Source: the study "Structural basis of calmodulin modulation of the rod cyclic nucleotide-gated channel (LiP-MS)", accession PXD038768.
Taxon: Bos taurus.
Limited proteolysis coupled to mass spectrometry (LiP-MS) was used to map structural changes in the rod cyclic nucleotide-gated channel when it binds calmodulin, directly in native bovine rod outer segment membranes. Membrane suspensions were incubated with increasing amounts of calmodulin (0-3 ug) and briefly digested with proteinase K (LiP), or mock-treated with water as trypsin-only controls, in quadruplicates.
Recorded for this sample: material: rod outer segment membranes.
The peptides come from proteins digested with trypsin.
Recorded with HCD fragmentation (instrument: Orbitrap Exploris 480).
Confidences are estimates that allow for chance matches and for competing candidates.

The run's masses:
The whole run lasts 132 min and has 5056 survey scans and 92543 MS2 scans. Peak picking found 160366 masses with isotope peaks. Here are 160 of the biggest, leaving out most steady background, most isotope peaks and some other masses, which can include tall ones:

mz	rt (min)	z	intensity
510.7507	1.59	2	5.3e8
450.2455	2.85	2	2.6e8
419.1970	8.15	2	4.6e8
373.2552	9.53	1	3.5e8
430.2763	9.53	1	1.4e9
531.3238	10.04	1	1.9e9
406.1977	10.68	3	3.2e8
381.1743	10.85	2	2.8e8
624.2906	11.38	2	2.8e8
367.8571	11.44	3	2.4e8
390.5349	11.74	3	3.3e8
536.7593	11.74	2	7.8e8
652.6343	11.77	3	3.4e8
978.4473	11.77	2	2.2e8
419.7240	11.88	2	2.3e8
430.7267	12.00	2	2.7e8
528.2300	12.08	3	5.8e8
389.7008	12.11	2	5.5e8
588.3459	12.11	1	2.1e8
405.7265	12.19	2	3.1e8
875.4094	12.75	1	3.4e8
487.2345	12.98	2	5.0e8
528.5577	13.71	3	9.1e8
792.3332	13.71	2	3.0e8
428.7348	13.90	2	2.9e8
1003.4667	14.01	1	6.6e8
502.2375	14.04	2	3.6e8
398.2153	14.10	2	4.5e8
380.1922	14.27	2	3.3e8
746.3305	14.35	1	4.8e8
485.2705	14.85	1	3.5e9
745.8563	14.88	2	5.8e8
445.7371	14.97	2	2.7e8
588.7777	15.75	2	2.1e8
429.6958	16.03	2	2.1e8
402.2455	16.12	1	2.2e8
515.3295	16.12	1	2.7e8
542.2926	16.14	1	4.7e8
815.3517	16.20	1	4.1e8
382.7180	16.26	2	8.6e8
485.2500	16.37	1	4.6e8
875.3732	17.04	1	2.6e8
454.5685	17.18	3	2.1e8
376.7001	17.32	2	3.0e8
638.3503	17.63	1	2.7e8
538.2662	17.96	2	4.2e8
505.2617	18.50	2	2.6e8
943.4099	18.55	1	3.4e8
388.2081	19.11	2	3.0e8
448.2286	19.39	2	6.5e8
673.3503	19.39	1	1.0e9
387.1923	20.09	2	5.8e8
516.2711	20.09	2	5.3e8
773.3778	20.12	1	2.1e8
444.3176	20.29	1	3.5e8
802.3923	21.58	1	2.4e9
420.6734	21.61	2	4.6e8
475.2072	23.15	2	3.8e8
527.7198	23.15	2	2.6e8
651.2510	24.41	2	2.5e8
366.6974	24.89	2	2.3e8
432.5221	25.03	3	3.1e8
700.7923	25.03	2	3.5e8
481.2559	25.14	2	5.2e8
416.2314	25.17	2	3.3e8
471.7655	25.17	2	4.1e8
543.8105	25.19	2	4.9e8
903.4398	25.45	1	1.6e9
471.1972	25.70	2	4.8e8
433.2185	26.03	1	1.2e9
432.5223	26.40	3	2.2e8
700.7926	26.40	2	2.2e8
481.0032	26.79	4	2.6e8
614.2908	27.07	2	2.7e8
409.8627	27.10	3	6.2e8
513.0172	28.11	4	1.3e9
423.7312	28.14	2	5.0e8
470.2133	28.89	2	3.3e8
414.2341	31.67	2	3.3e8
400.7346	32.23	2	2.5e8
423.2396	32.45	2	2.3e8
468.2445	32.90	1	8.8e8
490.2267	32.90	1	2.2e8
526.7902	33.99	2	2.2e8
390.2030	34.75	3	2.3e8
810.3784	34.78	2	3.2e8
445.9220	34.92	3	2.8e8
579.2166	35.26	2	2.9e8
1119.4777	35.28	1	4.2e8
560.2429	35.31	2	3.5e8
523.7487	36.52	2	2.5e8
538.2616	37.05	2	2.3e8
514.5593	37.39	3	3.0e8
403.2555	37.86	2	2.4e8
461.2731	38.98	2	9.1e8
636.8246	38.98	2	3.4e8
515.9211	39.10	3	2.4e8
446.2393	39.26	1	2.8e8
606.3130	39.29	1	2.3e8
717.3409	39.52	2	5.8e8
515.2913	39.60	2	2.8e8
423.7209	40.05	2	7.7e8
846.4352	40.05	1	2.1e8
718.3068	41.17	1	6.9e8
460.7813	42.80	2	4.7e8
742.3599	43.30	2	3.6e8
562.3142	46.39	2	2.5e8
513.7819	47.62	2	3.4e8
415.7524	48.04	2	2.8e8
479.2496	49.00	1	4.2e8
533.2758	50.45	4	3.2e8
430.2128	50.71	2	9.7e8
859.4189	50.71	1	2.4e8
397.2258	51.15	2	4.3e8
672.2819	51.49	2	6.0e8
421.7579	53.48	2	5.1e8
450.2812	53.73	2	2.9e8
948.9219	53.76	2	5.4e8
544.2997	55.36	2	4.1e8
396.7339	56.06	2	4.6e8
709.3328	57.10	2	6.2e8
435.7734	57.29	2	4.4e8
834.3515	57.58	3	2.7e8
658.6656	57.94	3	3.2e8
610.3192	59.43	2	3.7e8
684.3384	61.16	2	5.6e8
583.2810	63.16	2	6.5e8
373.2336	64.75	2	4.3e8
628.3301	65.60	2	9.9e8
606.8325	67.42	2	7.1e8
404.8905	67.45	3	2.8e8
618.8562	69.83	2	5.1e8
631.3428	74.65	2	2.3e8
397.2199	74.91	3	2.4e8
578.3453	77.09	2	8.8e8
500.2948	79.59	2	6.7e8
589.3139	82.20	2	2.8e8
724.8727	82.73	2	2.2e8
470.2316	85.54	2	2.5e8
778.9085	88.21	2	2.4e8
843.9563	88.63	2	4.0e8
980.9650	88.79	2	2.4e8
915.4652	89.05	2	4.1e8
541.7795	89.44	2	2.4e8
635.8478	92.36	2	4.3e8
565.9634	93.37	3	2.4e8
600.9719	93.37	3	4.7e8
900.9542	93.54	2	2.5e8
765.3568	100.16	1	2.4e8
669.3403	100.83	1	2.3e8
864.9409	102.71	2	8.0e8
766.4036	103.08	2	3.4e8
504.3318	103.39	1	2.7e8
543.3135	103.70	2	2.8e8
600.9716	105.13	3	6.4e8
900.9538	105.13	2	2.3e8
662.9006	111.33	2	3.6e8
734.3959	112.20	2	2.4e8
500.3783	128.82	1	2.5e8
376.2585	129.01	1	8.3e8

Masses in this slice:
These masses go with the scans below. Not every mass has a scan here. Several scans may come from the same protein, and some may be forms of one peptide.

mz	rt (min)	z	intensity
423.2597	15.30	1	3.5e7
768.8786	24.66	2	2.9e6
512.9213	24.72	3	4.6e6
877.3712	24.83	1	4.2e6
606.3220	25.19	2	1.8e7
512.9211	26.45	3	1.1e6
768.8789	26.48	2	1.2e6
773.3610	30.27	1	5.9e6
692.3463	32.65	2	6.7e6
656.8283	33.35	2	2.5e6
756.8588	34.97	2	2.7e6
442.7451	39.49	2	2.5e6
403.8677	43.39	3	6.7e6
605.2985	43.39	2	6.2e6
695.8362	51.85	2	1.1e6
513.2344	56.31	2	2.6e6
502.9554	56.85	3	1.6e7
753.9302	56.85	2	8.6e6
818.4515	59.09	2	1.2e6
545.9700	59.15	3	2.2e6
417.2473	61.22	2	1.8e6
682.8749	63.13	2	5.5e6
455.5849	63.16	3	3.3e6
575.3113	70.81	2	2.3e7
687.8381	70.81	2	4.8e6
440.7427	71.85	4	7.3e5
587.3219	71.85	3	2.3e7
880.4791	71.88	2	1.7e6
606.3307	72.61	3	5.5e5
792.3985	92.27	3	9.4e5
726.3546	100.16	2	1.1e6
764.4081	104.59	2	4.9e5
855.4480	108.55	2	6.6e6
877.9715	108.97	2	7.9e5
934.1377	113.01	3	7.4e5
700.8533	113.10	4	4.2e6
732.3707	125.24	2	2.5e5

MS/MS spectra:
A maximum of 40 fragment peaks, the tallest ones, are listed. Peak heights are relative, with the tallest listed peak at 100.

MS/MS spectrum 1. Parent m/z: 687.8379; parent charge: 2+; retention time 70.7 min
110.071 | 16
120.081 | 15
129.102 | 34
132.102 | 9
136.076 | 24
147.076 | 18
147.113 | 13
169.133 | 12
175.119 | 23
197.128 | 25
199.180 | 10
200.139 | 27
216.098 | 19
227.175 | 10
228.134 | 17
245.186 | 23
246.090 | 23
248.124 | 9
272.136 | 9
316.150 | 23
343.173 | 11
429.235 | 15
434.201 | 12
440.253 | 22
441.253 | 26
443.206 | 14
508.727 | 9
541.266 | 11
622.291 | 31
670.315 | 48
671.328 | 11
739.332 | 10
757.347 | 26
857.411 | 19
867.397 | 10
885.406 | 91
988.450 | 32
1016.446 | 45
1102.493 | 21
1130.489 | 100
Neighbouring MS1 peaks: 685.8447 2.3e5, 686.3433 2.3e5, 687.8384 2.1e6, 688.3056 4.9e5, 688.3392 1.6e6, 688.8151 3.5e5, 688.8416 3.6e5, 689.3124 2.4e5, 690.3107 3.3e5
Leading candidate: GREPTESQMNLL
Assignment confidence: high, 99%
From: Ceramide synthase 4 (CERS4, Q5E9R6)
Fragment ions:
132.102 y1
200.139 internal-NL-28
216.098 internal-SQ
227.175 y2-18
228.134 internal-NL
245.186 y2
246.090 internal-MN
343.173 b3
434.201 b8-18(2+)
443.206 b8(2+)
508.727 b9(2+)
622.291 b11(2+)
670.315 b6
739.332 b7-18
757.347 b7
857.411 a8
867.397 b8-18
885.406 b8
988.450 a9
1016.446 b9
1102.493 a10
1130.489 b10

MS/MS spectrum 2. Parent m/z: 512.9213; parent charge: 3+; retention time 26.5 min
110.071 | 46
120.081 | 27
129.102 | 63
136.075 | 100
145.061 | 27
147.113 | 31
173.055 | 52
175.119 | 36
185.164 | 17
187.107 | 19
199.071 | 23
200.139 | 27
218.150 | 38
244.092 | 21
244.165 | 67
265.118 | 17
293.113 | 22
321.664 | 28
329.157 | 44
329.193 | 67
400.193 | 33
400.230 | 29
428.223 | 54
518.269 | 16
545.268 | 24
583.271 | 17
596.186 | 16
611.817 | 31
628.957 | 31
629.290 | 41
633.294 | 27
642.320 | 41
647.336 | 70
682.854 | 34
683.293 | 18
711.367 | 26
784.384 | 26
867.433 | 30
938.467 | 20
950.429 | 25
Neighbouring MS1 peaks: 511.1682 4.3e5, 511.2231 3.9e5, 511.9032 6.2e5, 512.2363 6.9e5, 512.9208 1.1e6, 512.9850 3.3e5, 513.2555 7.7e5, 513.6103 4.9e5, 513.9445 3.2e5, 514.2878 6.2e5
Leading candidate: N[Deamidated]GAAQRPGAAPTDGPR
Assignment confidence: high, 99%
From: Ceramide synthase 4 (CERS4, Q5E9R6)
Fragment ions:
145.061 a2
173.055 b2
175.119 y1
244.092 b3
321.664 y6(2+)
329.193 y3
545.268 y5
611.817 y12(2+)
633.294 b14(2+)
642.320 y6
647.336 y13(2+)
682.854 y14(2+)
711.367 y15(2+)
938.467 y10

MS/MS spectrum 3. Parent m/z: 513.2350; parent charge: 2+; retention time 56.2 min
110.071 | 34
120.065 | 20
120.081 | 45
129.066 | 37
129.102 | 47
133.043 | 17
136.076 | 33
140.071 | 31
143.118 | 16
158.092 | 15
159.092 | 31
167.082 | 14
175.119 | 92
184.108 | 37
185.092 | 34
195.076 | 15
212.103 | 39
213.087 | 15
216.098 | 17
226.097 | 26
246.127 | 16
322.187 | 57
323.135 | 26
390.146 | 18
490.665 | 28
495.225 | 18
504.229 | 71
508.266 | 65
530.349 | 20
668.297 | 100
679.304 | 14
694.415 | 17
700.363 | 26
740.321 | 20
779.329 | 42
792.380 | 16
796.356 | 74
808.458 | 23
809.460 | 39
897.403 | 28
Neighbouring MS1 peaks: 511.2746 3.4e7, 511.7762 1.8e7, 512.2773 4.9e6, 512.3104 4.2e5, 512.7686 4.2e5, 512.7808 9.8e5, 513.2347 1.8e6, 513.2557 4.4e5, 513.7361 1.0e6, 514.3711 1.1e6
Leading candidate: QTQC[Carbamidomethyl]WFR
Assignment confidence: high, 99%
From: Ceramide synthase 4 (CERS4, Q5E9R6)
Fragment ions:
120.081 imm. F
133.043 imm. C(cam)
158.092 y1-17
159.092 imm. W
175.119 y1
212.103 b2-18
213.087 b2-17
322.187 y2
390.146 internal-TQC[Carbamidomethyl]
504.229 prec-18(2+)
508.266 y3
668.297 y4
779.329 y5-17
796.356 y5
897.403 y6

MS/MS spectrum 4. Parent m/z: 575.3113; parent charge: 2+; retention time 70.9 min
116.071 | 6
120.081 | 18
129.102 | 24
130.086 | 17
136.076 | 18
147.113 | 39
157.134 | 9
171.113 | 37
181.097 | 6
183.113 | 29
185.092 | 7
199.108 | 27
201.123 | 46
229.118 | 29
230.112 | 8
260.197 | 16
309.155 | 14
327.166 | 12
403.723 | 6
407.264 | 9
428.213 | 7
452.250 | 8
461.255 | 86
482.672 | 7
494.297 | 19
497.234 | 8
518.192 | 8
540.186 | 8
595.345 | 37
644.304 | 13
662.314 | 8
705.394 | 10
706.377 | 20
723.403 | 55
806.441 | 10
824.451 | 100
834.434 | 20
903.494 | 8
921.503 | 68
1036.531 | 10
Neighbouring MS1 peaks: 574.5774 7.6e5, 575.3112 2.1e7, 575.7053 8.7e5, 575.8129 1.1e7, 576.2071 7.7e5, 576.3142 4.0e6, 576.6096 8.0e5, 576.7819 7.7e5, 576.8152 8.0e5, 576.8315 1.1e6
Leading candidate: LDPTQTSFLK
Assignment confidence: high, 99%
From: Protein NDRG2 (NDRG2, Q3ZBA8)
Fragment ions:
120.081 imm. F
129.102 y1-18
130.086 y1-17
147.113 y1
171.113 internal-PT-28
181.097 internal-PT-18
199.108 internal-PT
201.123 a2
229.118 b2
230.112 internal-TQ
260.197 y2
309.155 internal-PTQ-18
327.166 internal-PTQ
403.723 y7-18(2+)
407.264 y3
428.213 internal-PTQT
452.250 y8-18(2+)
461.255 y8(2+)
494.297 y4
595.345 y5
662.314 internal-PTQTSF
705.394 y6-18
706.377 y6-17
723.403 y6
806.441 y7-18
824.451 y7
903.494 y8-18
921.503 y8
1036.531 y9

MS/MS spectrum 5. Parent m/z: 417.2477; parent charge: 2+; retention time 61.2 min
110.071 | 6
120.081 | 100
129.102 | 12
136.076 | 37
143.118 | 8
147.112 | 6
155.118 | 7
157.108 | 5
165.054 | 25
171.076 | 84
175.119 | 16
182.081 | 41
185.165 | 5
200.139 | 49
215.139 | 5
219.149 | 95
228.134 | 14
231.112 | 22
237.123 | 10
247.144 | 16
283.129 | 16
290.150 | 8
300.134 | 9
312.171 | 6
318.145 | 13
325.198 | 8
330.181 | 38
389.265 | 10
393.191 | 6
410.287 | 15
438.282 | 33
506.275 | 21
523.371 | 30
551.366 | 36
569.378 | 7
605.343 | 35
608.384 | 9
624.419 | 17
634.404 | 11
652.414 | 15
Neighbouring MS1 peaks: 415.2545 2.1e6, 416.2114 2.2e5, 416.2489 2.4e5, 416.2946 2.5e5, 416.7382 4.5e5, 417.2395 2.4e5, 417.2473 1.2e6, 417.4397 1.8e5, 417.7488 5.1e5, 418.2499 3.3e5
Leading candidate: RPAILTY
Assignment confidence: fairly high, 95%
From: Protein NDRG2 (NDRG2, Q3ZBA8)
Fragment ions:
136.076 imm. Y
182.081 y1
283.129 y2
325.198 b3
410.287 a4
438.282 b4
523.371 a5
551.366 b5
624.419 a6
634.404 b6-18
652.414 b6

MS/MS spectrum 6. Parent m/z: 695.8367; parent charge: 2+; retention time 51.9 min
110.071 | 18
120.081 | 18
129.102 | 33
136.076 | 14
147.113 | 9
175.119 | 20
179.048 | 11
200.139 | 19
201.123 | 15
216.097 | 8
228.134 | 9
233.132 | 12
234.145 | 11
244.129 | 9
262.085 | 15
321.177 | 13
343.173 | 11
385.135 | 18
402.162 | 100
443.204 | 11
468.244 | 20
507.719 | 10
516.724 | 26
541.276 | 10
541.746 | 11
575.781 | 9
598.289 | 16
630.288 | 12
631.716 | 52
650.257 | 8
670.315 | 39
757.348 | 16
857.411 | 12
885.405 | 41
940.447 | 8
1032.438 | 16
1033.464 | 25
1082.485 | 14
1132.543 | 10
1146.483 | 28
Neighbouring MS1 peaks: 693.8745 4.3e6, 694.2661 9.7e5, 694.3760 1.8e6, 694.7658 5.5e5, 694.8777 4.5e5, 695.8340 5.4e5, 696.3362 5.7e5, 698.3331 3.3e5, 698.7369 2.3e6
Against scan 1, this peptide measures about 16.00 Da heavier. Recurring here: scan 1's b3, b6, b7, b8 and b8(2+). Shifted by that mass, divided by the ion's charge: that scan's b9 to 1032.438, b9(2+) to 516.724, b10 to 1146.483, b11(2+) to 630.288.
Leading candidate: GREPTESQM[Oxidation]NLL
Assignment confidence: high, 99%
From: Ceramide synthase 4 (CERS4, Q5E9R6)
Fragment ions:
343.173 b3
443.204 b8(2+)
507.719 b9-18(2+)
516.724 b9(2+)
541.276 b5
630.288 b11(2+)
670.315 b6
757.348 b7
857.411 a8
885.405 b8
1032.438 b9
1082.485 b10-64
1146.483 b10

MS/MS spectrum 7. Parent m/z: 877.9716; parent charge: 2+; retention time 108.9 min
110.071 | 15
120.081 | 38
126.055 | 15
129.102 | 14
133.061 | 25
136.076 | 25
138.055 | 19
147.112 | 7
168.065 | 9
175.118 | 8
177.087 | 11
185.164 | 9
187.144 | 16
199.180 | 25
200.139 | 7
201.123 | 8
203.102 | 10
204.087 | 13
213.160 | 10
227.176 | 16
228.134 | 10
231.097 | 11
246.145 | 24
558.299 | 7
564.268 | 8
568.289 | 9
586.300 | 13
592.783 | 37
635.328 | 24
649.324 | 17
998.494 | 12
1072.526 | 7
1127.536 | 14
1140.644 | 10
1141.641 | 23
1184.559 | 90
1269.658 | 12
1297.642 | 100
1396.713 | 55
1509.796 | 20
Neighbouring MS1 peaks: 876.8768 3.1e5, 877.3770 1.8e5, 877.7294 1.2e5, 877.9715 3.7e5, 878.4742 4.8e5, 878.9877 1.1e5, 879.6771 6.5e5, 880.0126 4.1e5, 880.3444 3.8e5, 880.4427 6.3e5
Leading candidate: YALTHPDTVEGLVLIN
Assignment confidence: high, 99%
From: Protein NDRG2 (NDRG2, Q3ZBA8)
Fragment ions:
110.071 imm. H
133.061 y1
136.076 imm. Y
185.164 internal-LV-28
199.180 internal-LI-28
201.123 internal-TV
213.160 internal-LV
227.176 internal-LI
228.134 y2-18
246.145 y2
564.268 b10(2+)
568.289 b5-18
586.300 b5
592.783 b11(2+)
649.324 b12(2+)
998.494 b9
1127.536 b10
1184.559 b11
1297.642 b12
1396.713 b13
1509.796 b14

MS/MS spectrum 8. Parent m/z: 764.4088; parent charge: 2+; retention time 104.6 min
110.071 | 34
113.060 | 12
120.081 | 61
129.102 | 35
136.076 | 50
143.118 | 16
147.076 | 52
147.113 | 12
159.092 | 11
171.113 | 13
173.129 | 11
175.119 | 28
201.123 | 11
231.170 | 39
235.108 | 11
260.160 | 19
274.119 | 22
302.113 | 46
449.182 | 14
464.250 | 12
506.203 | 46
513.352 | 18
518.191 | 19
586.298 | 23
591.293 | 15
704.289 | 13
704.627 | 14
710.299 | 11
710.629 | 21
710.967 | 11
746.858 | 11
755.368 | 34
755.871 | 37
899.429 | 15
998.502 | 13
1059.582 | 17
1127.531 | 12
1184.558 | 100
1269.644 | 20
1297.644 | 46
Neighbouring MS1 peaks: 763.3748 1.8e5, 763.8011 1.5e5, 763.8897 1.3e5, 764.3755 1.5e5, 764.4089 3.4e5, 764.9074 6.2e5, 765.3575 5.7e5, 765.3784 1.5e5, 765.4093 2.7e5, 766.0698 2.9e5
Against scan 7, this peptide measures about 227.13 Da lighter. Recurring here: scan 7's b5, b9, b10, b11 and b12.
Leading candidate: YALTHPDTVEGLVL
Assignment confidence: high, 99%
From: Protein NDRG2 (NDRG2, Q3ZBA8)
Fragment ions:
110.071 imm. H
136.076 imm. Y
231.170 y2
235.108 b2
586.298 b5
899.429 b8
998.502 b9
1127.531 b10
1184.558 b11
1269.644 a12
1297.644 b12

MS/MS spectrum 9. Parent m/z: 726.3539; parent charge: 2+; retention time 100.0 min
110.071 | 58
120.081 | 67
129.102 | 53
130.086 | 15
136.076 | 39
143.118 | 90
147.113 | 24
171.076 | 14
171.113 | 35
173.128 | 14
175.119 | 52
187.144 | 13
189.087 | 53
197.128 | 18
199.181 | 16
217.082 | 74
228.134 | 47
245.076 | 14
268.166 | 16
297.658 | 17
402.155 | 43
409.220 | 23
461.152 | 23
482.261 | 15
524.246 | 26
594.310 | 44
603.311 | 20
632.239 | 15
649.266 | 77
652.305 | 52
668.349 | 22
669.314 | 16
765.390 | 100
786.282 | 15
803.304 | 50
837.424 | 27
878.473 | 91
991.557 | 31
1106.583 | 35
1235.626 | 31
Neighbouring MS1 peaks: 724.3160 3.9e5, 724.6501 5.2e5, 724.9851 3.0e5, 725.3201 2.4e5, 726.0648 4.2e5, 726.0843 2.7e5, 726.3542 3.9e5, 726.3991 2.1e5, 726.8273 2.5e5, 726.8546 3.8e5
Leading candidate: SEEDLLLQDFSR
Assignment confidence: high, 99%
From: Translocon-associated protein subunit gamma (SSR3, Q3SZ87)
Fragment ions:
120.081 imm. F
175.119 y1
189.087 a2
217.082 b2
245.076 internal-ED
409.220 y3
461.152 b4
524.246 y4
652.305 y5
669.314 b6-18
765.390 y6
878.473 y7
991.557 y8
1106.583 y9
1235.626 y10

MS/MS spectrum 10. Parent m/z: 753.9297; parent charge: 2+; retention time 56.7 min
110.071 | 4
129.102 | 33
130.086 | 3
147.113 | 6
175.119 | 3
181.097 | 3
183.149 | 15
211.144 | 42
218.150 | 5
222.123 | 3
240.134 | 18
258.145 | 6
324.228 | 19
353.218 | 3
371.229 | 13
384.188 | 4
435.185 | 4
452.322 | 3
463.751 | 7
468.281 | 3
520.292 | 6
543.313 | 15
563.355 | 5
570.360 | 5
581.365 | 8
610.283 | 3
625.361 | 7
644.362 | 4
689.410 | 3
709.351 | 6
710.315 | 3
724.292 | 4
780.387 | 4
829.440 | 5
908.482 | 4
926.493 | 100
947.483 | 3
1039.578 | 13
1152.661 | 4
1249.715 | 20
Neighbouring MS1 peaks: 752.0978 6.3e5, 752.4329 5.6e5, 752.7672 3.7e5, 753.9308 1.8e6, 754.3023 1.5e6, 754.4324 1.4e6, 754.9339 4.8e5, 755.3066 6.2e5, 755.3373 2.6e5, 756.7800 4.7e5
Leading candidate: EKPLLPGQTPEVAK
Assignment confidence: high, 99%
From: Protein NDRG2 (NDRG2, Q3ZBA8)
Fragment ions:
129.102 y1-18
130.086 y1-17
147.113 y1
183.149 internal-PL-28
211.144 internal-PL
218.150 y2
240.134 b2-18
258.145 b2
324.228 internal-PLL
384.188 internal-PGQT
452.322 internal-KPLL
463.751 y9(2+)
468.281 b4
520.292 y10(2+)
543.313 y5
563.355 b5-18
581.365 b5
610.283 internal-PGQTPE
625.361 y12(2+)
644.362 y6
689.410 y13(2+)
829.440 y8
908.482 y9-18
926.493 y9
1039.578 y10
1152.661 y11
1249.715 y12

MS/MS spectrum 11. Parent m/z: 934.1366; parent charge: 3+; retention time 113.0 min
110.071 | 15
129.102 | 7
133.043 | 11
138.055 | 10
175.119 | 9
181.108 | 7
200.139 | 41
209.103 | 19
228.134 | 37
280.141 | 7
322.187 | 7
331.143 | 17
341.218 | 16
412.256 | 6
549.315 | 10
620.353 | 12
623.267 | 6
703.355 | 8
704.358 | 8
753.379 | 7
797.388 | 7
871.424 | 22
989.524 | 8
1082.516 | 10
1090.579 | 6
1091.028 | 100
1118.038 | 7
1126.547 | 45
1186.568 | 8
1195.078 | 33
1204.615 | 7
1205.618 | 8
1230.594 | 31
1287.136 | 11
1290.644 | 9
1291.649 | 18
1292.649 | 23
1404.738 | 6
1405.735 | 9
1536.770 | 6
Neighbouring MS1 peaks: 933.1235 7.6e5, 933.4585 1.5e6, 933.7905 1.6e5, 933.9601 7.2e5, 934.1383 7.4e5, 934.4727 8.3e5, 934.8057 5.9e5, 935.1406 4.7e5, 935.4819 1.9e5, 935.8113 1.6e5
Leading candidate: NIIAHAPNLDNIELYWNSYNNRR
Assignment confidence: fairly high, 90%
From: Protein NDRG2 (NDRG2, Q3ZBA8)
Fragment ions:
110.071 imm. H
175.119 y1
181.108 internal-AH-28
200.139 a2
209.103 internal-AH
228.134 b2
280.141 internal-AHA
322.187 internal-IAH
341.218 b3
412.256 b4
549.315 b5
620.353 b6
871.424 y13(2+)
1082.516 y17-17(2+)
1091.028 y17(2+)
1118.038 y18-17(2+)
1126.547 y18(2+)
1186.568 y19-17(2+)
1195.078 y19(2+)
1230.594 y20(2+)
1287.136 y21(2+)

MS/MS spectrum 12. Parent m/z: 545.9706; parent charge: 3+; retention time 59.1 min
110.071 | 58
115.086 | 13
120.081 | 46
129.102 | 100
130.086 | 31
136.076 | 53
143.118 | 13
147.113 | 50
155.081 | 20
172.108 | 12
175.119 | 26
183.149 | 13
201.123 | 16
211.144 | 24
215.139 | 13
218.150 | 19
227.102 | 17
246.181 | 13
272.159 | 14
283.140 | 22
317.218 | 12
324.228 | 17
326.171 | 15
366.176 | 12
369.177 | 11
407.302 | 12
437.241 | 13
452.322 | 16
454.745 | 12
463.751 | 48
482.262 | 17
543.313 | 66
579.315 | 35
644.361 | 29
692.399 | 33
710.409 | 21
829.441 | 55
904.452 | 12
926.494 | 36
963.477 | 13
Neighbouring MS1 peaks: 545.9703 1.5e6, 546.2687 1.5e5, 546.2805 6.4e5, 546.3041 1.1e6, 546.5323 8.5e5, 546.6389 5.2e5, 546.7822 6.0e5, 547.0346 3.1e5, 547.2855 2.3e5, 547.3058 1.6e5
Relative to scan 10, the neutral mass is about 129.05 Da heavier. Shared peaks include scan 10's y1, y2, y5, y6, y8, y9 and y9(2+). Moved by the same mass: scan 10's b5 to 710.409 (b6 here).
Leading candidate: EEKPLLPGQTPEVAK
Assignment confidence: high, 99%
From: Protein NDRG2 (NDRG2, Q3ZBA8)
Fragment ions:
129.102 y1-18
130.086 y1-17
147.113 y1
155.081 internal-PG
183.149 internal-PL-28
201.123 y2-17
211.144 internal-PL
218.150 y2
227.102 internal-PE
272.159 y5(2+)
283.140 internal-PGQ
317.218 y3
324.228 internal-PLL
326.171 internal-PEV
369.177 b3-18
452.322 internal-KPLL
454.745 y9-18(2+)
463.751 y9(2+)
543.313 y5
579.315 b5-18
644.361 y6
692.399 b6-18
710.409 b6
829.441 y8
926.494 y9

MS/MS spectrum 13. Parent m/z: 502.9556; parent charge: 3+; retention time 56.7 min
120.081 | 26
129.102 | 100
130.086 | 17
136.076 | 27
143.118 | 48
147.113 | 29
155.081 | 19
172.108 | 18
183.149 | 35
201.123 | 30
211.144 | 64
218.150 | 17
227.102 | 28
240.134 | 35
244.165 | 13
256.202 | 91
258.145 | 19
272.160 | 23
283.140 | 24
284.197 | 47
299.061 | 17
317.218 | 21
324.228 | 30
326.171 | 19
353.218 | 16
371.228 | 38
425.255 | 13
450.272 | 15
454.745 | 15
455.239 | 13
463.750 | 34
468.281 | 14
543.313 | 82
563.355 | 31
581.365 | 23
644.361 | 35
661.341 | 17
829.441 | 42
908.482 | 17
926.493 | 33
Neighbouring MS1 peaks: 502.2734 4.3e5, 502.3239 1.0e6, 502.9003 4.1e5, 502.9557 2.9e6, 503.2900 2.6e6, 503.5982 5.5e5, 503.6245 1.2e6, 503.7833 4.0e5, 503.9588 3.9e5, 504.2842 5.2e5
The same neutral mass as scan 10, at another charge and at about the same time. The peaks in common include scan 10's b5, y1, y2, y5, y6, y8, y9 and y9(2+).
Leading candidate: EKPLLPGQTPEVAK
Assignment confidence: high, 98%
From: Protein NDRG2 (NDRG2, Q3ZBA8)
Fragment ions:
129.102 y1-18
130.086 y1-17
147.113 y1
155.081 internal-PG
183.149 internal-PL-28
201.123 y2-17
211.144 internal-PL
218.150 y2
227.102 internal-PE
240.134 b2-18
258.145 b2
272.160 y5(2+)
283.140 internal-PGQ
317.218 y3
324.228 internal-PLL
326.171 internal-PEV
450.272 b4-18
454.745 y9-18(2+)
455.239 y9-17(2+)
463.750 y9(2+)
468.281 b4
543.313 y5
563.355 b5-18
581.365 b5
644.361 y6
829.441 y8
908.482 y9-18
926.493 y9

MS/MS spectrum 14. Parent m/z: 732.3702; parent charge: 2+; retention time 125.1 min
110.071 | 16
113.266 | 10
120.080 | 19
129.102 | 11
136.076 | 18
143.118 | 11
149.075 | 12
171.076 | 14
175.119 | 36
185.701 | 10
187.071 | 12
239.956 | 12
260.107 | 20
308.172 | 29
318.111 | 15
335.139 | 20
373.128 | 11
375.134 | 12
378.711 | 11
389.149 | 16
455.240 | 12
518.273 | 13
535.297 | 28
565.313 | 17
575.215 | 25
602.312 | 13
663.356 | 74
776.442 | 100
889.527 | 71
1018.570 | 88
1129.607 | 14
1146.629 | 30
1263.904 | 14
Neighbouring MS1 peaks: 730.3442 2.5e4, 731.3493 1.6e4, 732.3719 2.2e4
Leading candidate: ADMQEIIQNFVR
Assignment confidence: high, 99%
From: Protein NDRG2 (NDRG2, Q3ZBA8)
Fragment ions:
120.080 imm. F
175.119 y1
187.071 b2
260.107 internal-MQ
318.111 b3
375.134 internal-DMQ
389.149 internal-MQE
518.273 y4-17
535.297 y4
575.215 b5
663.356 y5
776.442 y6
889.527 y7
1018.570 y8
1129.607 y9-17
1146.629 y9

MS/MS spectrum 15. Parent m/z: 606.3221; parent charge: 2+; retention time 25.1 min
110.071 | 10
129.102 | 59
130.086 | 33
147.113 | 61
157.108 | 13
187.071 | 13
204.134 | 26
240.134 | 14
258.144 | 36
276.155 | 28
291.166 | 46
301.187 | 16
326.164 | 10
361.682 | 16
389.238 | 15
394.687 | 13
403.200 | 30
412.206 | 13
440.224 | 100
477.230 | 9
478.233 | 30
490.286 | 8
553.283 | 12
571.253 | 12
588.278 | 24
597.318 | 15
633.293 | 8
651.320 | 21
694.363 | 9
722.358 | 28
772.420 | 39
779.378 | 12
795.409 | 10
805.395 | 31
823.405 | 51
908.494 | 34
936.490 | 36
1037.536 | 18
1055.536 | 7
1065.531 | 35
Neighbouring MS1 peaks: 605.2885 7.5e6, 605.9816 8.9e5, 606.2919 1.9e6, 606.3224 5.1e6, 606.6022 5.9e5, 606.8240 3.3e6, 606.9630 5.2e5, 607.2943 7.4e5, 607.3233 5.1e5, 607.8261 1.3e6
Leading candidate: RPADPNATLEK
Assignment confidence: high, 99%
From: Ceramide synthase 4 (CERS4, Q5E9R6)
Fragment ions:
129.102 y1-18
130.086 y1-17
147.113 y1
187.071 internal-AD
258.144 y2-18
276.155 y2
326.164 b6(2+)
361.682 b7(2+)
389.238 y3
403.200 b8-18(2+)
412.206 b8(2+)
440.224 b4
490.286 y4
597.318 prec-18(2+)
651.320 b6
694.363 a7
722.358 b7
772.420 y7
795.409 a8
805.395 b8-18
823.405 b8
908.494 a9
936.490 b9
1037.536 a10
1055.536 y10
1065.531 b10

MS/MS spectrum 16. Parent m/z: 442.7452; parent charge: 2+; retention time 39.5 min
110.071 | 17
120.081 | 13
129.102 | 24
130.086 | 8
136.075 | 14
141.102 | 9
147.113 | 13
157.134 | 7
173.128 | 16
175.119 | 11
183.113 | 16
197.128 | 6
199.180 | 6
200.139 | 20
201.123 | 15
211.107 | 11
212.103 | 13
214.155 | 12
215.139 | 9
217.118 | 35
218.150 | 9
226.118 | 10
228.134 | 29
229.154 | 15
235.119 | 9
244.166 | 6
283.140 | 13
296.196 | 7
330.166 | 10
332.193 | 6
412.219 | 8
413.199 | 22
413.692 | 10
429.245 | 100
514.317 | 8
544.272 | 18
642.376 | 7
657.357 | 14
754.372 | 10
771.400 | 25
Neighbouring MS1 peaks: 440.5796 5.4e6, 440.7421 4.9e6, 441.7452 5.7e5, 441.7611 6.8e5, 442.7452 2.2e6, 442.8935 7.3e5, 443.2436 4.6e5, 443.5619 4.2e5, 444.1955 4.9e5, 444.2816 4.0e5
Leading candidate: INIDPNAK
Assignment confidence: high, 99%
From: Protein NDRG2 (NDRG2, Q3ZBA8)
Fragment ions:
129.102 y1-18
130.086 y1-17
147.113 y1
200.139 a2
201.123 y2-17
211.107 b2-17
212.103 internal-PN
218.150 y2
228.134 b2
283.140 internal-PNA
332.193 y3
412.219 y4-17
429.245 y4
544.272 y5
657.357 y6
754.372 y7-17
771.400 y7

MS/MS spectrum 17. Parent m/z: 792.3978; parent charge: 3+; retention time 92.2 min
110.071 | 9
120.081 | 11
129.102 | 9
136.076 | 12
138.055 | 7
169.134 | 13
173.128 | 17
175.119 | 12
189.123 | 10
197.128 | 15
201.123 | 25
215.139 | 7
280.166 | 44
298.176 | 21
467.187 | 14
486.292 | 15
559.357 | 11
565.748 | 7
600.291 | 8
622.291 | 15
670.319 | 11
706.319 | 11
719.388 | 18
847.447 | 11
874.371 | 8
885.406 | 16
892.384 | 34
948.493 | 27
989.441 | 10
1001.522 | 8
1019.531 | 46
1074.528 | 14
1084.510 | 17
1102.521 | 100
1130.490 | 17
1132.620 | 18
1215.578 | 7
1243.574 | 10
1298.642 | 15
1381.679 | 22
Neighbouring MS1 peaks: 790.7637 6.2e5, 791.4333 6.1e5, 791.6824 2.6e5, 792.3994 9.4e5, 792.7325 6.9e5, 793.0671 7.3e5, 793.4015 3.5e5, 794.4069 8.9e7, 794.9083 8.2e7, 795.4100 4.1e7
Relative to scan 1, the neutral mass is about 1000.51 Da heavier. Recurring here: that scan's b6, b8, b10 and b11(2+). Moved by the same mass: that scan's y1 to 1132.620 (y10 here).
Leading candidate: GREPTESQMNLLATQC[Carbamidomethyl]GLTLR
Assignment confidence: high, 99%
From: Ceramide synthase 4 (CERS4, Q5E9R6)
Fragment ions:
175.119 y1
559.357 y5
565.748 b10(2+)
622.291 b11(2+)
670.319 b6
719.388 y6
847.447 y7
885.406 b8
948.493 y8
1001.522 y9-18
1019.531 y9
1130.490 b10
1132.620 y10
1215.578 a11
1243.574 b11

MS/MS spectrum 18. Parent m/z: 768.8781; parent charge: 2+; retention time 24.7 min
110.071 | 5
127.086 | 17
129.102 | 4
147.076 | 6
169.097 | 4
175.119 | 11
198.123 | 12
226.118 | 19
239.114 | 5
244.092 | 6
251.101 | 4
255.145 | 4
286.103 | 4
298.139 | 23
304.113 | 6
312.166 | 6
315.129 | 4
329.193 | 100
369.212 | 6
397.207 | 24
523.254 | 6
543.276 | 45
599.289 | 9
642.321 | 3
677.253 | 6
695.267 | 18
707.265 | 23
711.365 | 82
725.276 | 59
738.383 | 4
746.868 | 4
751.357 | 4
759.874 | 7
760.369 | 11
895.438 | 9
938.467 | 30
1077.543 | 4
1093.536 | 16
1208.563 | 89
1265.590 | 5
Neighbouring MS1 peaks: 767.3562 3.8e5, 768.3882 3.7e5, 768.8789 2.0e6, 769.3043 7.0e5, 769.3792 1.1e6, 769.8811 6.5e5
Same neutral mass as scan 2, at another charge, but 2 min earlier. Shared peaks include scan 2's b3, y1, y3, y6, y10 and y15(2+).
Leading candidate: N[Deamidated]GAAQRPGAAPTDGPR
Assignment confidence: high, 99%
From: Ceramide synthase 4 (CERS4, Q5E9R6)
Fragment ions:
169.097 internal-AP
175.119 y1
226.118 internal-PGA
244.092 b3
255.145 y2-17
312.166 y3-17
315.129 b4
329.193 y3
599.289 b6
642.321 y6
711.365 y15(2+)
759.874 prec-18(2+)
760.369 prec-17(2+)
895.438 b10
938.467 y10
1077.543 y11-17
1093.536 b12
1208.563 b13
1265.590 b14

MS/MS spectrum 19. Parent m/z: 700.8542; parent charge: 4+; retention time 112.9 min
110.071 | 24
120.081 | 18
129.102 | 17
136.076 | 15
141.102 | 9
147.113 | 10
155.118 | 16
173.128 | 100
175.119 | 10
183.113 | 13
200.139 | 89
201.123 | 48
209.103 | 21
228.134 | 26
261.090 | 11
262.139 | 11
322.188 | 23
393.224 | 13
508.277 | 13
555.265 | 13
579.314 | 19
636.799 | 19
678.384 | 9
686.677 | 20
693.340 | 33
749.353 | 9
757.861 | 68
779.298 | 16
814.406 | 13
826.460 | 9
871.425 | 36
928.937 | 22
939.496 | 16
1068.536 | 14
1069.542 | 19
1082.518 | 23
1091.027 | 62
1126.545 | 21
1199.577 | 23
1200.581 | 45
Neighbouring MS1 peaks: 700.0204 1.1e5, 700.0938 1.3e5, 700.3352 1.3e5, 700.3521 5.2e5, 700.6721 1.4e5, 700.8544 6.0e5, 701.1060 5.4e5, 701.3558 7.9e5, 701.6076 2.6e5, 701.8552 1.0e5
The same neutral mass as scan 11, at another charge and at about the same time. The peaks in common include scan 11's b2, y1, y13(2+), y17(2+) and y18(2+).
Leading candidate: NIIAHAPNLDNIELYWNSYNNRR
Assignment confidence: high, 99%
From: Protein NDRG2 (NDRG2, Q3ZBA8)
Fragment ions:
110.071 imm. H
136.076 imm. Y
175.119 y1
200.139 a2
209.103 internal-AH
228.134 b2
322.188 internal-IAH
393.224 internal-IAHA
555.265 y8(2+)
636.799 y9(2+)
693.340 y10(2+)
749.353 y11-17(2+)
757.861 y11(2+)
814.406 y12(2+)
871.425 y13(2+)
928.937 y14(2+)
1082.518 y17-17(2+)
1091.027 y17(2+)
1126.545 y18(2+)
Likely co-fragmented peptide: TVMENFVAFVDK/2 at m/z 700.35, with y1 147.113, b2 201.123, y2 262.139, y4 508.277, y5 579.314, y6 678.384, y8 939.496, y9 1068.536, y10 1199.577

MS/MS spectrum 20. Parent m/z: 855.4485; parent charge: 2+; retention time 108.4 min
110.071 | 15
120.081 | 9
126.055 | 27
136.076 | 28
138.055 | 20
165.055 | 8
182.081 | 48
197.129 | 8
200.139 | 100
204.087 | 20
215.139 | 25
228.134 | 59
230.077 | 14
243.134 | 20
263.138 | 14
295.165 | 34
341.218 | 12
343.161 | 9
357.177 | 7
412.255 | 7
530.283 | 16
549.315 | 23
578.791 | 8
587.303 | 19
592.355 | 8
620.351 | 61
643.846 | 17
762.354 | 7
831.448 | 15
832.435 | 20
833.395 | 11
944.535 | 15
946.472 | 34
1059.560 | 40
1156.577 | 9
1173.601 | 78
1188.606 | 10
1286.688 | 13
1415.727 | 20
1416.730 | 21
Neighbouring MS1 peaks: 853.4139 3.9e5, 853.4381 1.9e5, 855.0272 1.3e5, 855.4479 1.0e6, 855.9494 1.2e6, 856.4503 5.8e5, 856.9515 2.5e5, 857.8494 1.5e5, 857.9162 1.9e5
Relative to scan 11, the neutral mass is about 1090.51 Da lighter. Shared peaks include that scan's b2, b3, b4, b5 and b6.
Leading candidate: NIIAHAPNLDNIELY
Assignment confidence: high, 99%
From: Protein NDRG2 (NDRG2, Q3ZBA8)
Fragment ions:
110.071 imm. H
136.076 imm. Y
182.081 y1
200.139 a2
215.139 internal-IE-28
228.134 b2
230.077 internal-DN
243.134 internal-IE
295.165 y2
341.218 b3
343.161 internal-NLD
357.177 internal-NIE
412.255 b4
530.283 b10(2+)
549.315 b5
578.791 b11-17(2+)
587.303 b11(2+)
592.355 a6
620.351 b6
643.846 b12(2+)
831.448 b8
944.535 b9
1059.560 b10
1156.577 b11-17
1173.601 b11
1286.688 b12
1415.727 b13
1416.730 b13 iso1

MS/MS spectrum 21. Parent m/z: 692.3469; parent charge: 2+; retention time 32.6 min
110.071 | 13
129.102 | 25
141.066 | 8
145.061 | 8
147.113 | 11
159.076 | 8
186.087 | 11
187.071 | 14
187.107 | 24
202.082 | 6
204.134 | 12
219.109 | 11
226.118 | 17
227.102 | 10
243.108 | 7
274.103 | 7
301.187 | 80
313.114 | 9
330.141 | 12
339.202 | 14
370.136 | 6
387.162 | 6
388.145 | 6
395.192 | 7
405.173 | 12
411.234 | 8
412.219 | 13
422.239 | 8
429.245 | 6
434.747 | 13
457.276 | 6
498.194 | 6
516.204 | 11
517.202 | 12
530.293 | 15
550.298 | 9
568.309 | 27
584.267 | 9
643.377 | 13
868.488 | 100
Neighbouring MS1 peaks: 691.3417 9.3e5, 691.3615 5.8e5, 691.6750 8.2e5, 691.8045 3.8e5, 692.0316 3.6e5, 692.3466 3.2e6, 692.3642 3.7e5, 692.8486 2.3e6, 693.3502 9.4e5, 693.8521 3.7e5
Leading candidate: ADSGGQPQLTQPGK
Assignment confidence: high, 99%
From: Protein NDRG2 (NDRG2, Q3ZBA8)
Fragment ions:
129.102 y1-18
145.061 internal-SG
147.113 y1
159.076 a2
186.087 internal-GQ
187.071 b2
187.107 y2-17
202.082 internal-SGG
204.134 y2
226.118 internal-QP
243.108 internal-GGQ
274.103 b3
301.187 y3
313.114 b4-18
330.141 internal-SGGQ
339.202 internal-PQL
370.136 b5-18
388.145 b5
411.234 y4-18
412.219 y4-17
429.245 y4
434.747 y8(2+)
498.194 b6-18
516.204 b6
530.293 y5
568.309 internal-PQLTQ
643.377 y6
868.488 y8

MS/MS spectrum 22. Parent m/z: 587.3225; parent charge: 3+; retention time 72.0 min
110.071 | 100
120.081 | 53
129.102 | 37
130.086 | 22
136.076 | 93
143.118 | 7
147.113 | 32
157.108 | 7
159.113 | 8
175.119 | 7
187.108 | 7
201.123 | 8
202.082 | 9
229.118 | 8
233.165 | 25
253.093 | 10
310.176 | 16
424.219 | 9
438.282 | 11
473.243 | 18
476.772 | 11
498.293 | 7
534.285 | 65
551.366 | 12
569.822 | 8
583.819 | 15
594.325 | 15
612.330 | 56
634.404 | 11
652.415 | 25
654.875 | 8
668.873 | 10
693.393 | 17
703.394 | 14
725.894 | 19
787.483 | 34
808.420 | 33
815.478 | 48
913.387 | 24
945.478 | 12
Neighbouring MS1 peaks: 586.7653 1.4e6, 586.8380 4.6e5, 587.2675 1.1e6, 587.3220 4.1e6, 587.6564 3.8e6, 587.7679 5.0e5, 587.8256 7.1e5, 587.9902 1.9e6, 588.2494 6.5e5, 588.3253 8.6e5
Against scan 5, the neutral mass is about 926.46 Da heavier. Shared peaks include that scan's b4, b5 and b6.
Leading candidate: RPAILTYHDVGLNYK
Assignment confidence: high, 99%
From: Protein NDRG2 (NDRG2, Q3ZBA8)
Fragment ions:
110.071 imm. H
129.102 y1-18
130.086 y1-17
136.076 imm. Y
147.113 y1
253.093 internal-HD
310.176 y2
424.219 y3
438.282 b4
473.243 y8(2+)
476.772 b8(2+)
534.285 b9(2+)
551.366 b5
583.819 b10(2+)
594.325 y5
612.330 b11(2+)
634.404 b6-18
652.415 b6
668.873 b12(2+)
693.393 y6
725.894 b13(2+)
787.483 a7
808.420 y7
815.478 b7
945.478 y8

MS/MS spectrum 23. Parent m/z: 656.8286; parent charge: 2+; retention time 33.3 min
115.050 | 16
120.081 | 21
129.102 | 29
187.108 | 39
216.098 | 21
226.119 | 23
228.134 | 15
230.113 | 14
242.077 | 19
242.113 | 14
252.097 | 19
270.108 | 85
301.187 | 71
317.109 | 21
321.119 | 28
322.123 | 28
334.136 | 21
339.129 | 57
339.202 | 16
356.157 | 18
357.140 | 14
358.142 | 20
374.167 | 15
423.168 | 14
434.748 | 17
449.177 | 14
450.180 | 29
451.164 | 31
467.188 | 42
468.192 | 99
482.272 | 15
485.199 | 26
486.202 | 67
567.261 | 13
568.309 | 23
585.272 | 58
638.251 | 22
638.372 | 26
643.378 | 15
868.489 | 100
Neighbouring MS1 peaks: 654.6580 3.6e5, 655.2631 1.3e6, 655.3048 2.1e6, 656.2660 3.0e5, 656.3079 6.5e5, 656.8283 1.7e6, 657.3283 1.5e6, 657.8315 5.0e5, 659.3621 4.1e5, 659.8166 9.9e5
Compared with scan 21, this peptide measures about 71.04 Da lighter. Shared peaks include that scan's y3, y6, y8 and y8(2+). Shifted by that mass: that scan's b5 to 317.109 (b4 here).
Leading candidate: DSGGQPQLTQPGK
Assignment confidence: medium, 80%
From: Protein NDRG2 (NDRG2, Q3ZBA8), if the peptide is right
Fragment ions:
129.102 y1-18
187.108 y2-17
242.077 b3-18
301.187 y3
317.109 b4
339.202 internal-PQL
434.748 y8(2+)
568.309 internal-PQLTQ
643.378 y6
868.489 y8

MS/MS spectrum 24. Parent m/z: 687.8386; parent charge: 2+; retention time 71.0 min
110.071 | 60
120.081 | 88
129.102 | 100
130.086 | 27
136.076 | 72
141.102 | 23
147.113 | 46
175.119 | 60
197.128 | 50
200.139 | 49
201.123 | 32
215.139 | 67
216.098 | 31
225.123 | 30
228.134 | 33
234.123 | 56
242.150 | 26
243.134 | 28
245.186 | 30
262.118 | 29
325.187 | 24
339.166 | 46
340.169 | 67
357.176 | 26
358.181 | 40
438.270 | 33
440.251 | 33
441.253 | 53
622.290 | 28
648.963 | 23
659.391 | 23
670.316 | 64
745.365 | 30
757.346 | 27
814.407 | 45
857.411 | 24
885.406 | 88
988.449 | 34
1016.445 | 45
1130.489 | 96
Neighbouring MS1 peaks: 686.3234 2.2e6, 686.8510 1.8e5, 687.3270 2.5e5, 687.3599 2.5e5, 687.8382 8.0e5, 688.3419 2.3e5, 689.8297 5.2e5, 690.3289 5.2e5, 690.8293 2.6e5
The same precursor as scan 1 and at about the same time. Shared peaks include scan 1's b6, b7, b8, b9, b10, b11(2+) and y2.
Leading candidate: GREPTESQMNLL
Assignment confidence: high, 99%
From: Ceramide synthase 4 (CERS4, Q5E9R6)
Fragment ions:
245.186 y2
622.290 b11(2+)
670.316 b6
757.346 b7
857.411 a8
885.406 b8
988.449 a9
1016.445 b9
1130.489 b10

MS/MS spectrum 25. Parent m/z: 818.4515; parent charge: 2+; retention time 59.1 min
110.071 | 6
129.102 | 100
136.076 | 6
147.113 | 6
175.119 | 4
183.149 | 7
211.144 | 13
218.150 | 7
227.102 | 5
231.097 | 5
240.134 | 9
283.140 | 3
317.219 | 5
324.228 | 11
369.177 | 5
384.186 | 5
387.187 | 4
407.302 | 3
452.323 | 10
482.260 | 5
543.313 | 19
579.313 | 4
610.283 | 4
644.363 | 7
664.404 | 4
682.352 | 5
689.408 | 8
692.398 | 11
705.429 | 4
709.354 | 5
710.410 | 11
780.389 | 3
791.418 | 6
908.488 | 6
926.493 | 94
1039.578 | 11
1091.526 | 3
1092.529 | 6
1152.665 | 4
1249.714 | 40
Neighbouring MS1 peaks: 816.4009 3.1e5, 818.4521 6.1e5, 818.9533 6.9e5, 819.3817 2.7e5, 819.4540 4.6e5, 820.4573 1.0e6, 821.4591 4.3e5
The same neutral mass as scan 12, in a different charge state and at about the same time. Recurring here: that scan's b6, y1, y2, y3, y5, y6 and y9.
Leading candidate: EEKPLLPGQTPEVAK
Assignment confidence: high, 99%
From: Protein NDRG2 (NDRG2, Q3ZBA8)
Fragment ions:
129.102 y1-18
147.113 y1
183.149 internal-PL-28
211.144 internal-PL
218.150 y2
227.102 internal-PE
231.097 a2
283.140 internal-PGQ
317.219 y3
324.228 internal-PLL
369.177 b3-18
384.186 internal-PGQT
387.187 b3
452.323 internal-KPLL
543.313 y5
579.313 b5-18
610.283 internal-PGQTPE
644.363 y6
689.408 y13(2+)
692.398 b6-18
710.410 b6
908.488 y9-18
926.493 y9
1039.578 y10
1152.665 y11
1249.714 y12

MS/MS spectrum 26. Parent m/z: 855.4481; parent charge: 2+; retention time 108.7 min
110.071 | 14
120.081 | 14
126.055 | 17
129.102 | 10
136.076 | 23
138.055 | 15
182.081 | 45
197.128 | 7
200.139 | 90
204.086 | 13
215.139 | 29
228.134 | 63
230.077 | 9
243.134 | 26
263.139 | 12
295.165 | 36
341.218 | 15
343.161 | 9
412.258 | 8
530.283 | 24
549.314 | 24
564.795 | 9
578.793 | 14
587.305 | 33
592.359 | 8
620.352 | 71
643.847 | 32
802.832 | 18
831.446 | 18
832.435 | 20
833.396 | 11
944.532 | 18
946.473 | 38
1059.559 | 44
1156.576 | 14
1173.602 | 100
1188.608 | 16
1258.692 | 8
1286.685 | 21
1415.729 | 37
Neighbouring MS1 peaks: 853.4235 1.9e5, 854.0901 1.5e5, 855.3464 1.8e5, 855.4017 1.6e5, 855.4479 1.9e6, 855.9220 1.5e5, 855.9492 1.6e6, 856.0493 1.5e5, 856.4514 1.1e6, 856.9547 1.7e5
Same precursor as scan 20 and at about the same time. Recurring here: scan 20's b10(2+), b11, b11(2+), b12, b12(2+), b13, y1 and y2.
Leading candidate: NIIAHAPNLDNIELY
Assignment confidence: high, 99%
From: Protein NDRG2 (NDRG2, Q3ZBA8)
Fragment ions:
110.071 imm. H
136.076 imm. Y
182.081 y1
200.139 a2
215.139 internal-IE-28
228.134 b2
230.077 internal-DN
243.134 internal-IE
295.165 y2
341.218 b3
343.161 internal-NLD
412.258 b4
530.283 b10(2+)
549.314 b5
578.793 b11-17(2+)
587.305 b11(2+)
592.359 a6
620.352 b6
643.847 b12(2+)
831.446 b8
944.532 b9
1059.559 b10
1156.576 b11-17
1173.602 b11
1258.692 a12
1286.685 b12
1415.729 b13

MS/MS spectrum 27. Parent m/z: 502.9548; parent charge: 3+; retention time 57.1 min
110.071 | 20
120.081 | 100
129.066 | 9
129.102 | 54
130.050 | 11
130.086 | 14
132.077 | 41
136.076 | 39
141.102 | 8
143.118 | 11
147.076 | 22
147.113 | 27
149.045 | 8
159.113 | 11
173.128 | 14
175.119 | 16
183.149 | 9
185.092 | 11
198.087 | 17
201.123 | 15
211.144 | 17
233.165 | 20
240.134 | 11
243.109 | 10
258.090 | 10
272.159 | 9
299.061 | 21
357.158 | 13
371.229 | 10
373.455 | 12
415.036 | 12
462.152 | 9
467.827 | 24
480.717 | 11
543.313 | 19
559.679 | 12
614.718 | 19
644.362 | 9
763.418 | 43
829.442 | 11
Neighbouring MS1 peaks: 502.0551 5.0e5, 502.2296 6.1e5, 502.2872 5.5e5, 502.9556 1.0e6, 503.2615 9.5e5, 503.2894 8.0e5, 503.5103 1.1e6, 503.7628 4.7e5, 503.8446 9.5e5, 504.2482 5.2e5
The same neutral mass as scan 10, in a different charge state and at about the same time. Recurring here: that scan's y1, y5, y6 and y8.
Leading candidate: EKPLLPGQTPEVAK
Assignment confidence: fairly high, 85%
From: Protein NDRG2 (NDRG2, Q3ZBA8)
Fragment ions:
129.102 y1-18
130.086 y1-17
147.113 y1
159.113 y3(2+)
201.123 y2-17
240.134 b2-18
272.159 y5(2+)
543.313 y5
644.362 y6
829.442 y8

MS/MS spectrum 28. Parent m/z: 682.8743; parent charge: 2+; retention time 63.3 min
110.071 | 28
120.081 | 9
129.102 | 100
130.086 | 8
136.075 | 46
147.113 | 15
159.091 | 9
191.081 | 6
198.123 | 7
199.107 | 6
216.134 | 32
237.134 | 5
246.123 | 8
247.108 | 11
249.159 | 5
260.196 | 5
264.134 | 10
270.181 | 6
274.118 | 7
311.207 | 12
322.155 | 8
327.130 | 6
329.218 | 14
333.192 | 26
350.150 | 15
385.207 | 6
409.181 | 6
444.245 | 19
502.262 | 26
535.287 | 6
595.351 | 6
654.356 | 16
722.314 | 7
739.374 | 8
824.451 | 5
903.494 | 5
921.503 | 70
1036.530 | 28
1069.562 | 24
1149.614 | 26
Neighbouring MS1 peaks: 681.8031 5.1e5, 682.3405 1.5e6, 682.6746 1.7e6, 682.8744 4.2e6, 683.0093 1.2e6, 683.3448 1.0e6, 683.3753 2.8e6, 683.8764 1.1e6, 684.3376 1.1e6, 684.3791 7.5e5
Relative to scan 4, this peptide measures about 215.13 Da heavier. Recurring here: scan 4's y1, y2, y7, y8 and y9. Shifted by that mass: scan 4's b2 to 444.245 (b4 here).
Leading candidate: SKLDPTQTSFLK
Assignment confidence: high, 99%
From: Protein NDRG2 (NDRG2, Q3ZBA8)
Fragment ions:
120.081 imm. F
129.102 y1-18
130.086 y1-17
147.113 y1
198.123 b2-18
199.107 b2-17
216.134 b2
260.196 y2
311.207 b3-18
329.218 b3
444.245 b4
824.451 y7
903.494 y8-18
921.503 y8
1036.530 y9
1149.614 y10

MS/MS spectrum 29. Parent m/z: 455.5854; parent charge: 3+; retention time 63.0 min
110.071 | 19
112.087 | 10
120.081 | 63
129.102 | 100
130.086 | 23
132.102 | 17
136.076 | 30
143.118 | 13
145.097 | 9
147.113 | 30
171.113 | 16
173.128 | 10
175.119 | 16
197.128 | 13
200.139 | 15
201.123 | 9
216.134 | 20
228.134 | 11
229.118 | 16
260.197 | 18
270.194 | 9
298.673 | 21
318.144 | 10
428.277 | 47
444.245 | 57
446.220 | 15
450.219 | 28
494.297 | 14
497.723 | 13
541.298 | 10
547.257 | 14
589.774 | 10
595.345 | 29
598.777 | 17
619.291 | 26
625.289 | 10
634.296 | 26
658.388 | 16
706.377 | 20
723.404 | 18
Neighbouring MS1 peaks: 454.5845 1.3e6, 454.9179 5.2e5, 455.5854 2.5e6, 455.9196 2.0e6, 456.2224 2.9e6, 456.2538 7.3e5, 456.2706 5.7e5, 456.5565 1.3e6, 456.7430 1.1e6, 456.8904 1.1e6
The same neutral mass as scan 28, in a different charge state and at about the same time. The peaks in common include scan 28's b2, b4, y1 and y2.
Leading candidate: SKLDPTQTSFLK
Assignment confidence: high, 99%
From: Protein NDRG2 (NDRG2, Q3ZBA8)
Fragment ions:
120.081 imm. F
129.102 y1-18
130.086 y1-17
147.113 y1
216.134 b2
260.197 y2
444.245 b4
494.297 y4
541.298 b5
595.345 y5
706.377 y6-17
723.404 y6

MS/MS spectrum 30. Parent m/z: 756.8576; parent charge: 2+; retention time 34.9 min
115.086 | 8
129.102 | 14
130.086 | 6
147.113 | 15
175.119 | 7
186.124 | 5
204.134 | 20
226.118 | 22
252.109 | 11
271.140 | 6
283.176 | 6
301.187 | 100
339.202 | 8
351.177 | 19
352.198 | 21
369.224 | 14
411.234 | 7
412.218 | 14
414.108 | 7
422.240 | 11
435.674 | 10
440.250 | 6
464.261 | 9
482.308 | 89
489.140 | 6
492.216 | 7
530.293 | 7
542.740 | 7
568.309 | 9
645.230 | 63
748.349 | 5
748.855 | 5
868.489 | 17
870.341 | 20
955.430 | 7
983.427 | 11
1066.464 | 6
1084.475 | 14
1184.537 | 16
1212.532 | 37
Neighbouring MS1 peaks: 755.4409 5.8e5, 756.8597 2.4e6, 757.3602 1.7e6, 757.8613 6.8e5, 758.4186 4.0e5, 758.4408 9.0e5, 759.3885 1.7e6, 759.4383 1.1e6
Relative to scan 21, this peptide measures about 129.02 Da heavier. The peaks in common include that scan's y1, y2, y3, y5 and y8. Shifted by that mass: scan 21's b6 to 645.230 (b7 here).
Leading candidate: M[Oxidation]AD[Dehydrated]SGGQPQLTQPGK
Assignment confidence: low, 55%
Also possible: M[Oxidation]ADS[Dehydrated]GGQPQLTQPGK, very low, 30%
From: Protein NDRG2 (NDRG2, Q3ZBA8)
Fragment ions, assuming the first:
129.102 y1-18
130.086 y1-17
147.113 y1
186.124 y2-18
204.134 y2
226.118 internal-QP
283.176 y3-18
301.187 y3
339.202 internal-PQL
411.234 y4-18
412.218 y4-17
440.250 internal-PQLT
530.293 y5
568.309 internal-PQLTQ
645.230 b7
748.349 prec-17(2+)
748.855 prec-17(2+) iso1
868.489 y8
870.341 b9
955.430 a10
983.427 b10
1066.464 b11-18
1084.475 b11
1184.537 a12
1212.532 b12

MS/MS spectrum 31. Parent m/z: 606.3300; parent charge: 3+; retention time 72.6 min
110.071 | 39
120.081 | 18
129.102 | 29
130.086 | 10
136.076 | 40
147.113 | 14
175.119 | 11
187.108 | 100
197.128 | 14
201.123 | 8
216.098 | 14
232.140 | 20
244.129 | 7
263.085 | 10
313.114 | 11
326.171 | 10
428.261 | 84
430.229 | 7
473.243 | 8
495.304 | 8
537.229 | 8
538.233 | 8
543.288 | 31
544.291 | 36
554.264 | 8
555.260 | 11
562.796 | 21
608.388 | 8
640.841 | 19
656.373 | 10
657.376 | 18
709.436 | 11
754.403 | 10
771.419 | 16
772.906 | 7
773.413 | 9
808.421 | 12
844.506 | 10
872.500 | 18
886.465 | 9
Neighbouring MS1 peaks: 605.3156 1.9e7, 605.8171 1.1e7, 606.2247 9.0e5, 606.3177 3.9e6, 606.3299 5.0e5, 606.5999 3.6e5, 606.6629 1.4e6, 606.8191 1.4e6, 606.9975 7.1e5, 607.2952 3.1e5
Leading candidate: [Carbamidomethyl]-RPAILTYHDVGLNYK
Assignment confidence: low, 50%
From: Protein NDRG2 (NDRG2, Q3ZBA8), if the peptide is right
Fragment ions:
110.071 imm. H
129.102 y1-18
130.086 y1-17
136.076 imm. Y
147.113 y1
473.243 y8(2+)
495.304 b4
562.796 b9(2+)
608.388 b5
640.841 b11(2+)
709.436 b6
754.403 b13(2+)
808.421 y7
844.506 a7
872.500 b7

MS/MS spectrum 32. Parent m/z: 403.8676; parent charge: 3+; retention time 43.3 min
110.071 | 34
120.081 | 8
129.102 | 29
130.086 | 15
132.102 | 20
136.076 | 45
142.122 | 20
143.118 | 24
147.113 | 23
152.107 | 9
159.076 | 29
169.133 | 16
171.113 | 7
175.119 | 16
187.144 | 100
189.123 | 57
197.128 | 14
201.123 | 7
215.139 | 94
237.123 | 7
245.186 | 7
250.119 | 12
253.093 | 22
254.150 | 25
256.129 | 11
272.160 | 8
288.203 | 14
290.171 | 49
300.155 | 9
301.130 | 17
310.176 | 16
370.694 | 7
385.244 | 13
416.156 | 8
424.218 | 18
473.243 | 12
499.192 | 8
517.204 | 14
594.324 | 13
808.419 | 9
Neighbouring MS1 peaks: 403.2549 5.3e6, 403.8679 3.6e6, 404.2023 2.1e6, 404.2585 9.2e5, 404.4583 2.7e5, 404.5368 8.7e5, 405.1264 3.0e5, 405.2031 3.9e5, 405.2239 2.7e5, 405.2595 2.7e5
Relative to scan 22, the neutral mass is about 550.36 Da lighter. The peaks in common include scan 22's y1, y2, y3, y5, y7 and y8(2+).
Leading candidate: TYHDVGLNYK
Assignment confidence: high, 99%
From: Protein NDRG2 (NDRG2, Q3ZBA8)
Fragment ions:
110.071 imm. H
129.102 y1-18
130.086 y1-17
136.076 imm. Y
147.113 y1
237.123 a2
310.176 y2
416.156 internal-YHD
424.218 y3
473.243 y8(2+)
499.192 b4-18
517.204 b4
594.324 y5
808.419 y7

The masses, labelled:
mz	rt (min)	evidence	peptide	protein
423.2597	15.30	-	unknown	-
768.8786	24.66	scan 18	N[Deamidated]GAAQRPGAAPTDGPR	CERS4
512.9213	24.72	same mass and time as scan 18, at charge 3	N[Deamidated]GAAQRPGAAPTDGPR	CERS4
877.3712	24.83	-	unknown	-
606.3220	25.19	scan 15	RPADPNATLEK	CERS4
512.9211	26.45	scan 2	N[Deamidated]GAAQRPGAAPTDGPR	CERS4
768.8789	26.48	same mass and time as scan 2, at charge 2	N[Deamidated]GAAQRPGAAPTDGPR	CERS4
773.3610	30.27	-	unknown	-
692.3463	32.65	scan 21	ADSGGQPQLTQPGK	NDRG2
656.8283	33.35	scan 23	DSGGQPQLTQPGK (uncertain)	NDRG2, if the peptide is right
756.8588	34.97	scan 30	M[Oxidation]AD[Dehydrated]SGGQPQLTQPGK (site uncertain)	NDRG2
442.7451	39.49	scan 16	INIDPNAK	NDRG2
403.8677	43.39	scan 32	TYHDVGLNYK	NDRG2
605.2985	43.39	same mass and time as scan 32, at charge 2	TYHDVGLNYK	NDRG2
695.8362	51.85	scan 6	GREPTESQM[Oxidation]NLL	CERS4
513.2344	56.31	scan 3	QTQC[Carbamidomethyl]WFR	CERS4
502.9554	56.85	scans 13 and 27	EKPLLPGQTPEVAK	NDRG2
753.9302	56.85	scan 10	EKPLLPGQTPEVAK	NDRG2
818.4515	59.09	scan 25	EEKPLLPGQTPEVAK	NDRG2
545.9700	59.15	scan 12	EEKPLLPGQTPEVAK	NDRG2
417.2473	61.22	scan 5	RPAILTY	NDRG2
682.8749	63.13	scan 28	SKLDPTQTSFLK	NDRG2
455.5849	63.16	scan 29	SKLDPTQTSFLK	NDRG2
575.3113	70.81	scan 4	LDPTQTSFLK	NDRG2
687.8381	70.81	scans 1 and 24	GREPTESQMNLL	CERS4
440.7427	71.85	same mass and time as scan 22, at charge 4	RPAILTYHDVGLNYK	NDRG2
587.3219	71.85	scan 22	RPAILTYHDVGLNYK	NDRG2
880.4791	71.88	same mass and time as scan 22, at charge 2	RPAILTYHDVGLNYK	NDRG2
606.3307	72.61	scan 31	[Carbamidomethyl]-RPAILTYHDVGLNYK (only a guess)	NDRG2, if the peptide is right
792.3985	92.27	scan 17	GREPTESQMNLLATQC[Carbamidomethyl]GLTLR	CERS4
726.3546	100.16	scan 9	SEEDLLLQDFSR	SSR3
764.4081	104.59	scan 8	YALTHPDTVEGLVL	NDRG2
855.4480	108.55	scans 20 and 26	NIIAHAPNLDNIELY	NDRG2
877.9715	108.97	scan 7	YALTHPDTVEGLVLIN	NDRG2
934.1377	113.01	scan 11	NIIAHAPNLDNIELYWNSYNNRR	NDRG2
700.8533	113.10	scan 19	NIIAHAPNLDNIELYWNSYNNRR	NDRG2
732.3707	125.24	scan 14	ADMQEIIQNFVR	NDRG2

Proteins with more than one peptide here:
- Scans 1, 2, 3, 6, 15, 17, 18 and 24: 5 peptides of Ceramide synthase 4 (CERS4, Q5E9R6). These scans cover residues 76-86, 92-119 and 363-378 of its 393 residues.
- Scans 4, 5, 7, 8, 10, 11, 12, 13, 14, 16, 19, 20, 21, 22, 25, 26, 27, 28, 29, 30 and 32: 15 peptides of Protein NDRG2 (NDRG2, Q3ZBA8). These scans cover residues 11-25, 48-62, 72-83, 141-162, 205-227 and 262-288 of its 357 residues. Scans 23 and 31 may belong here too.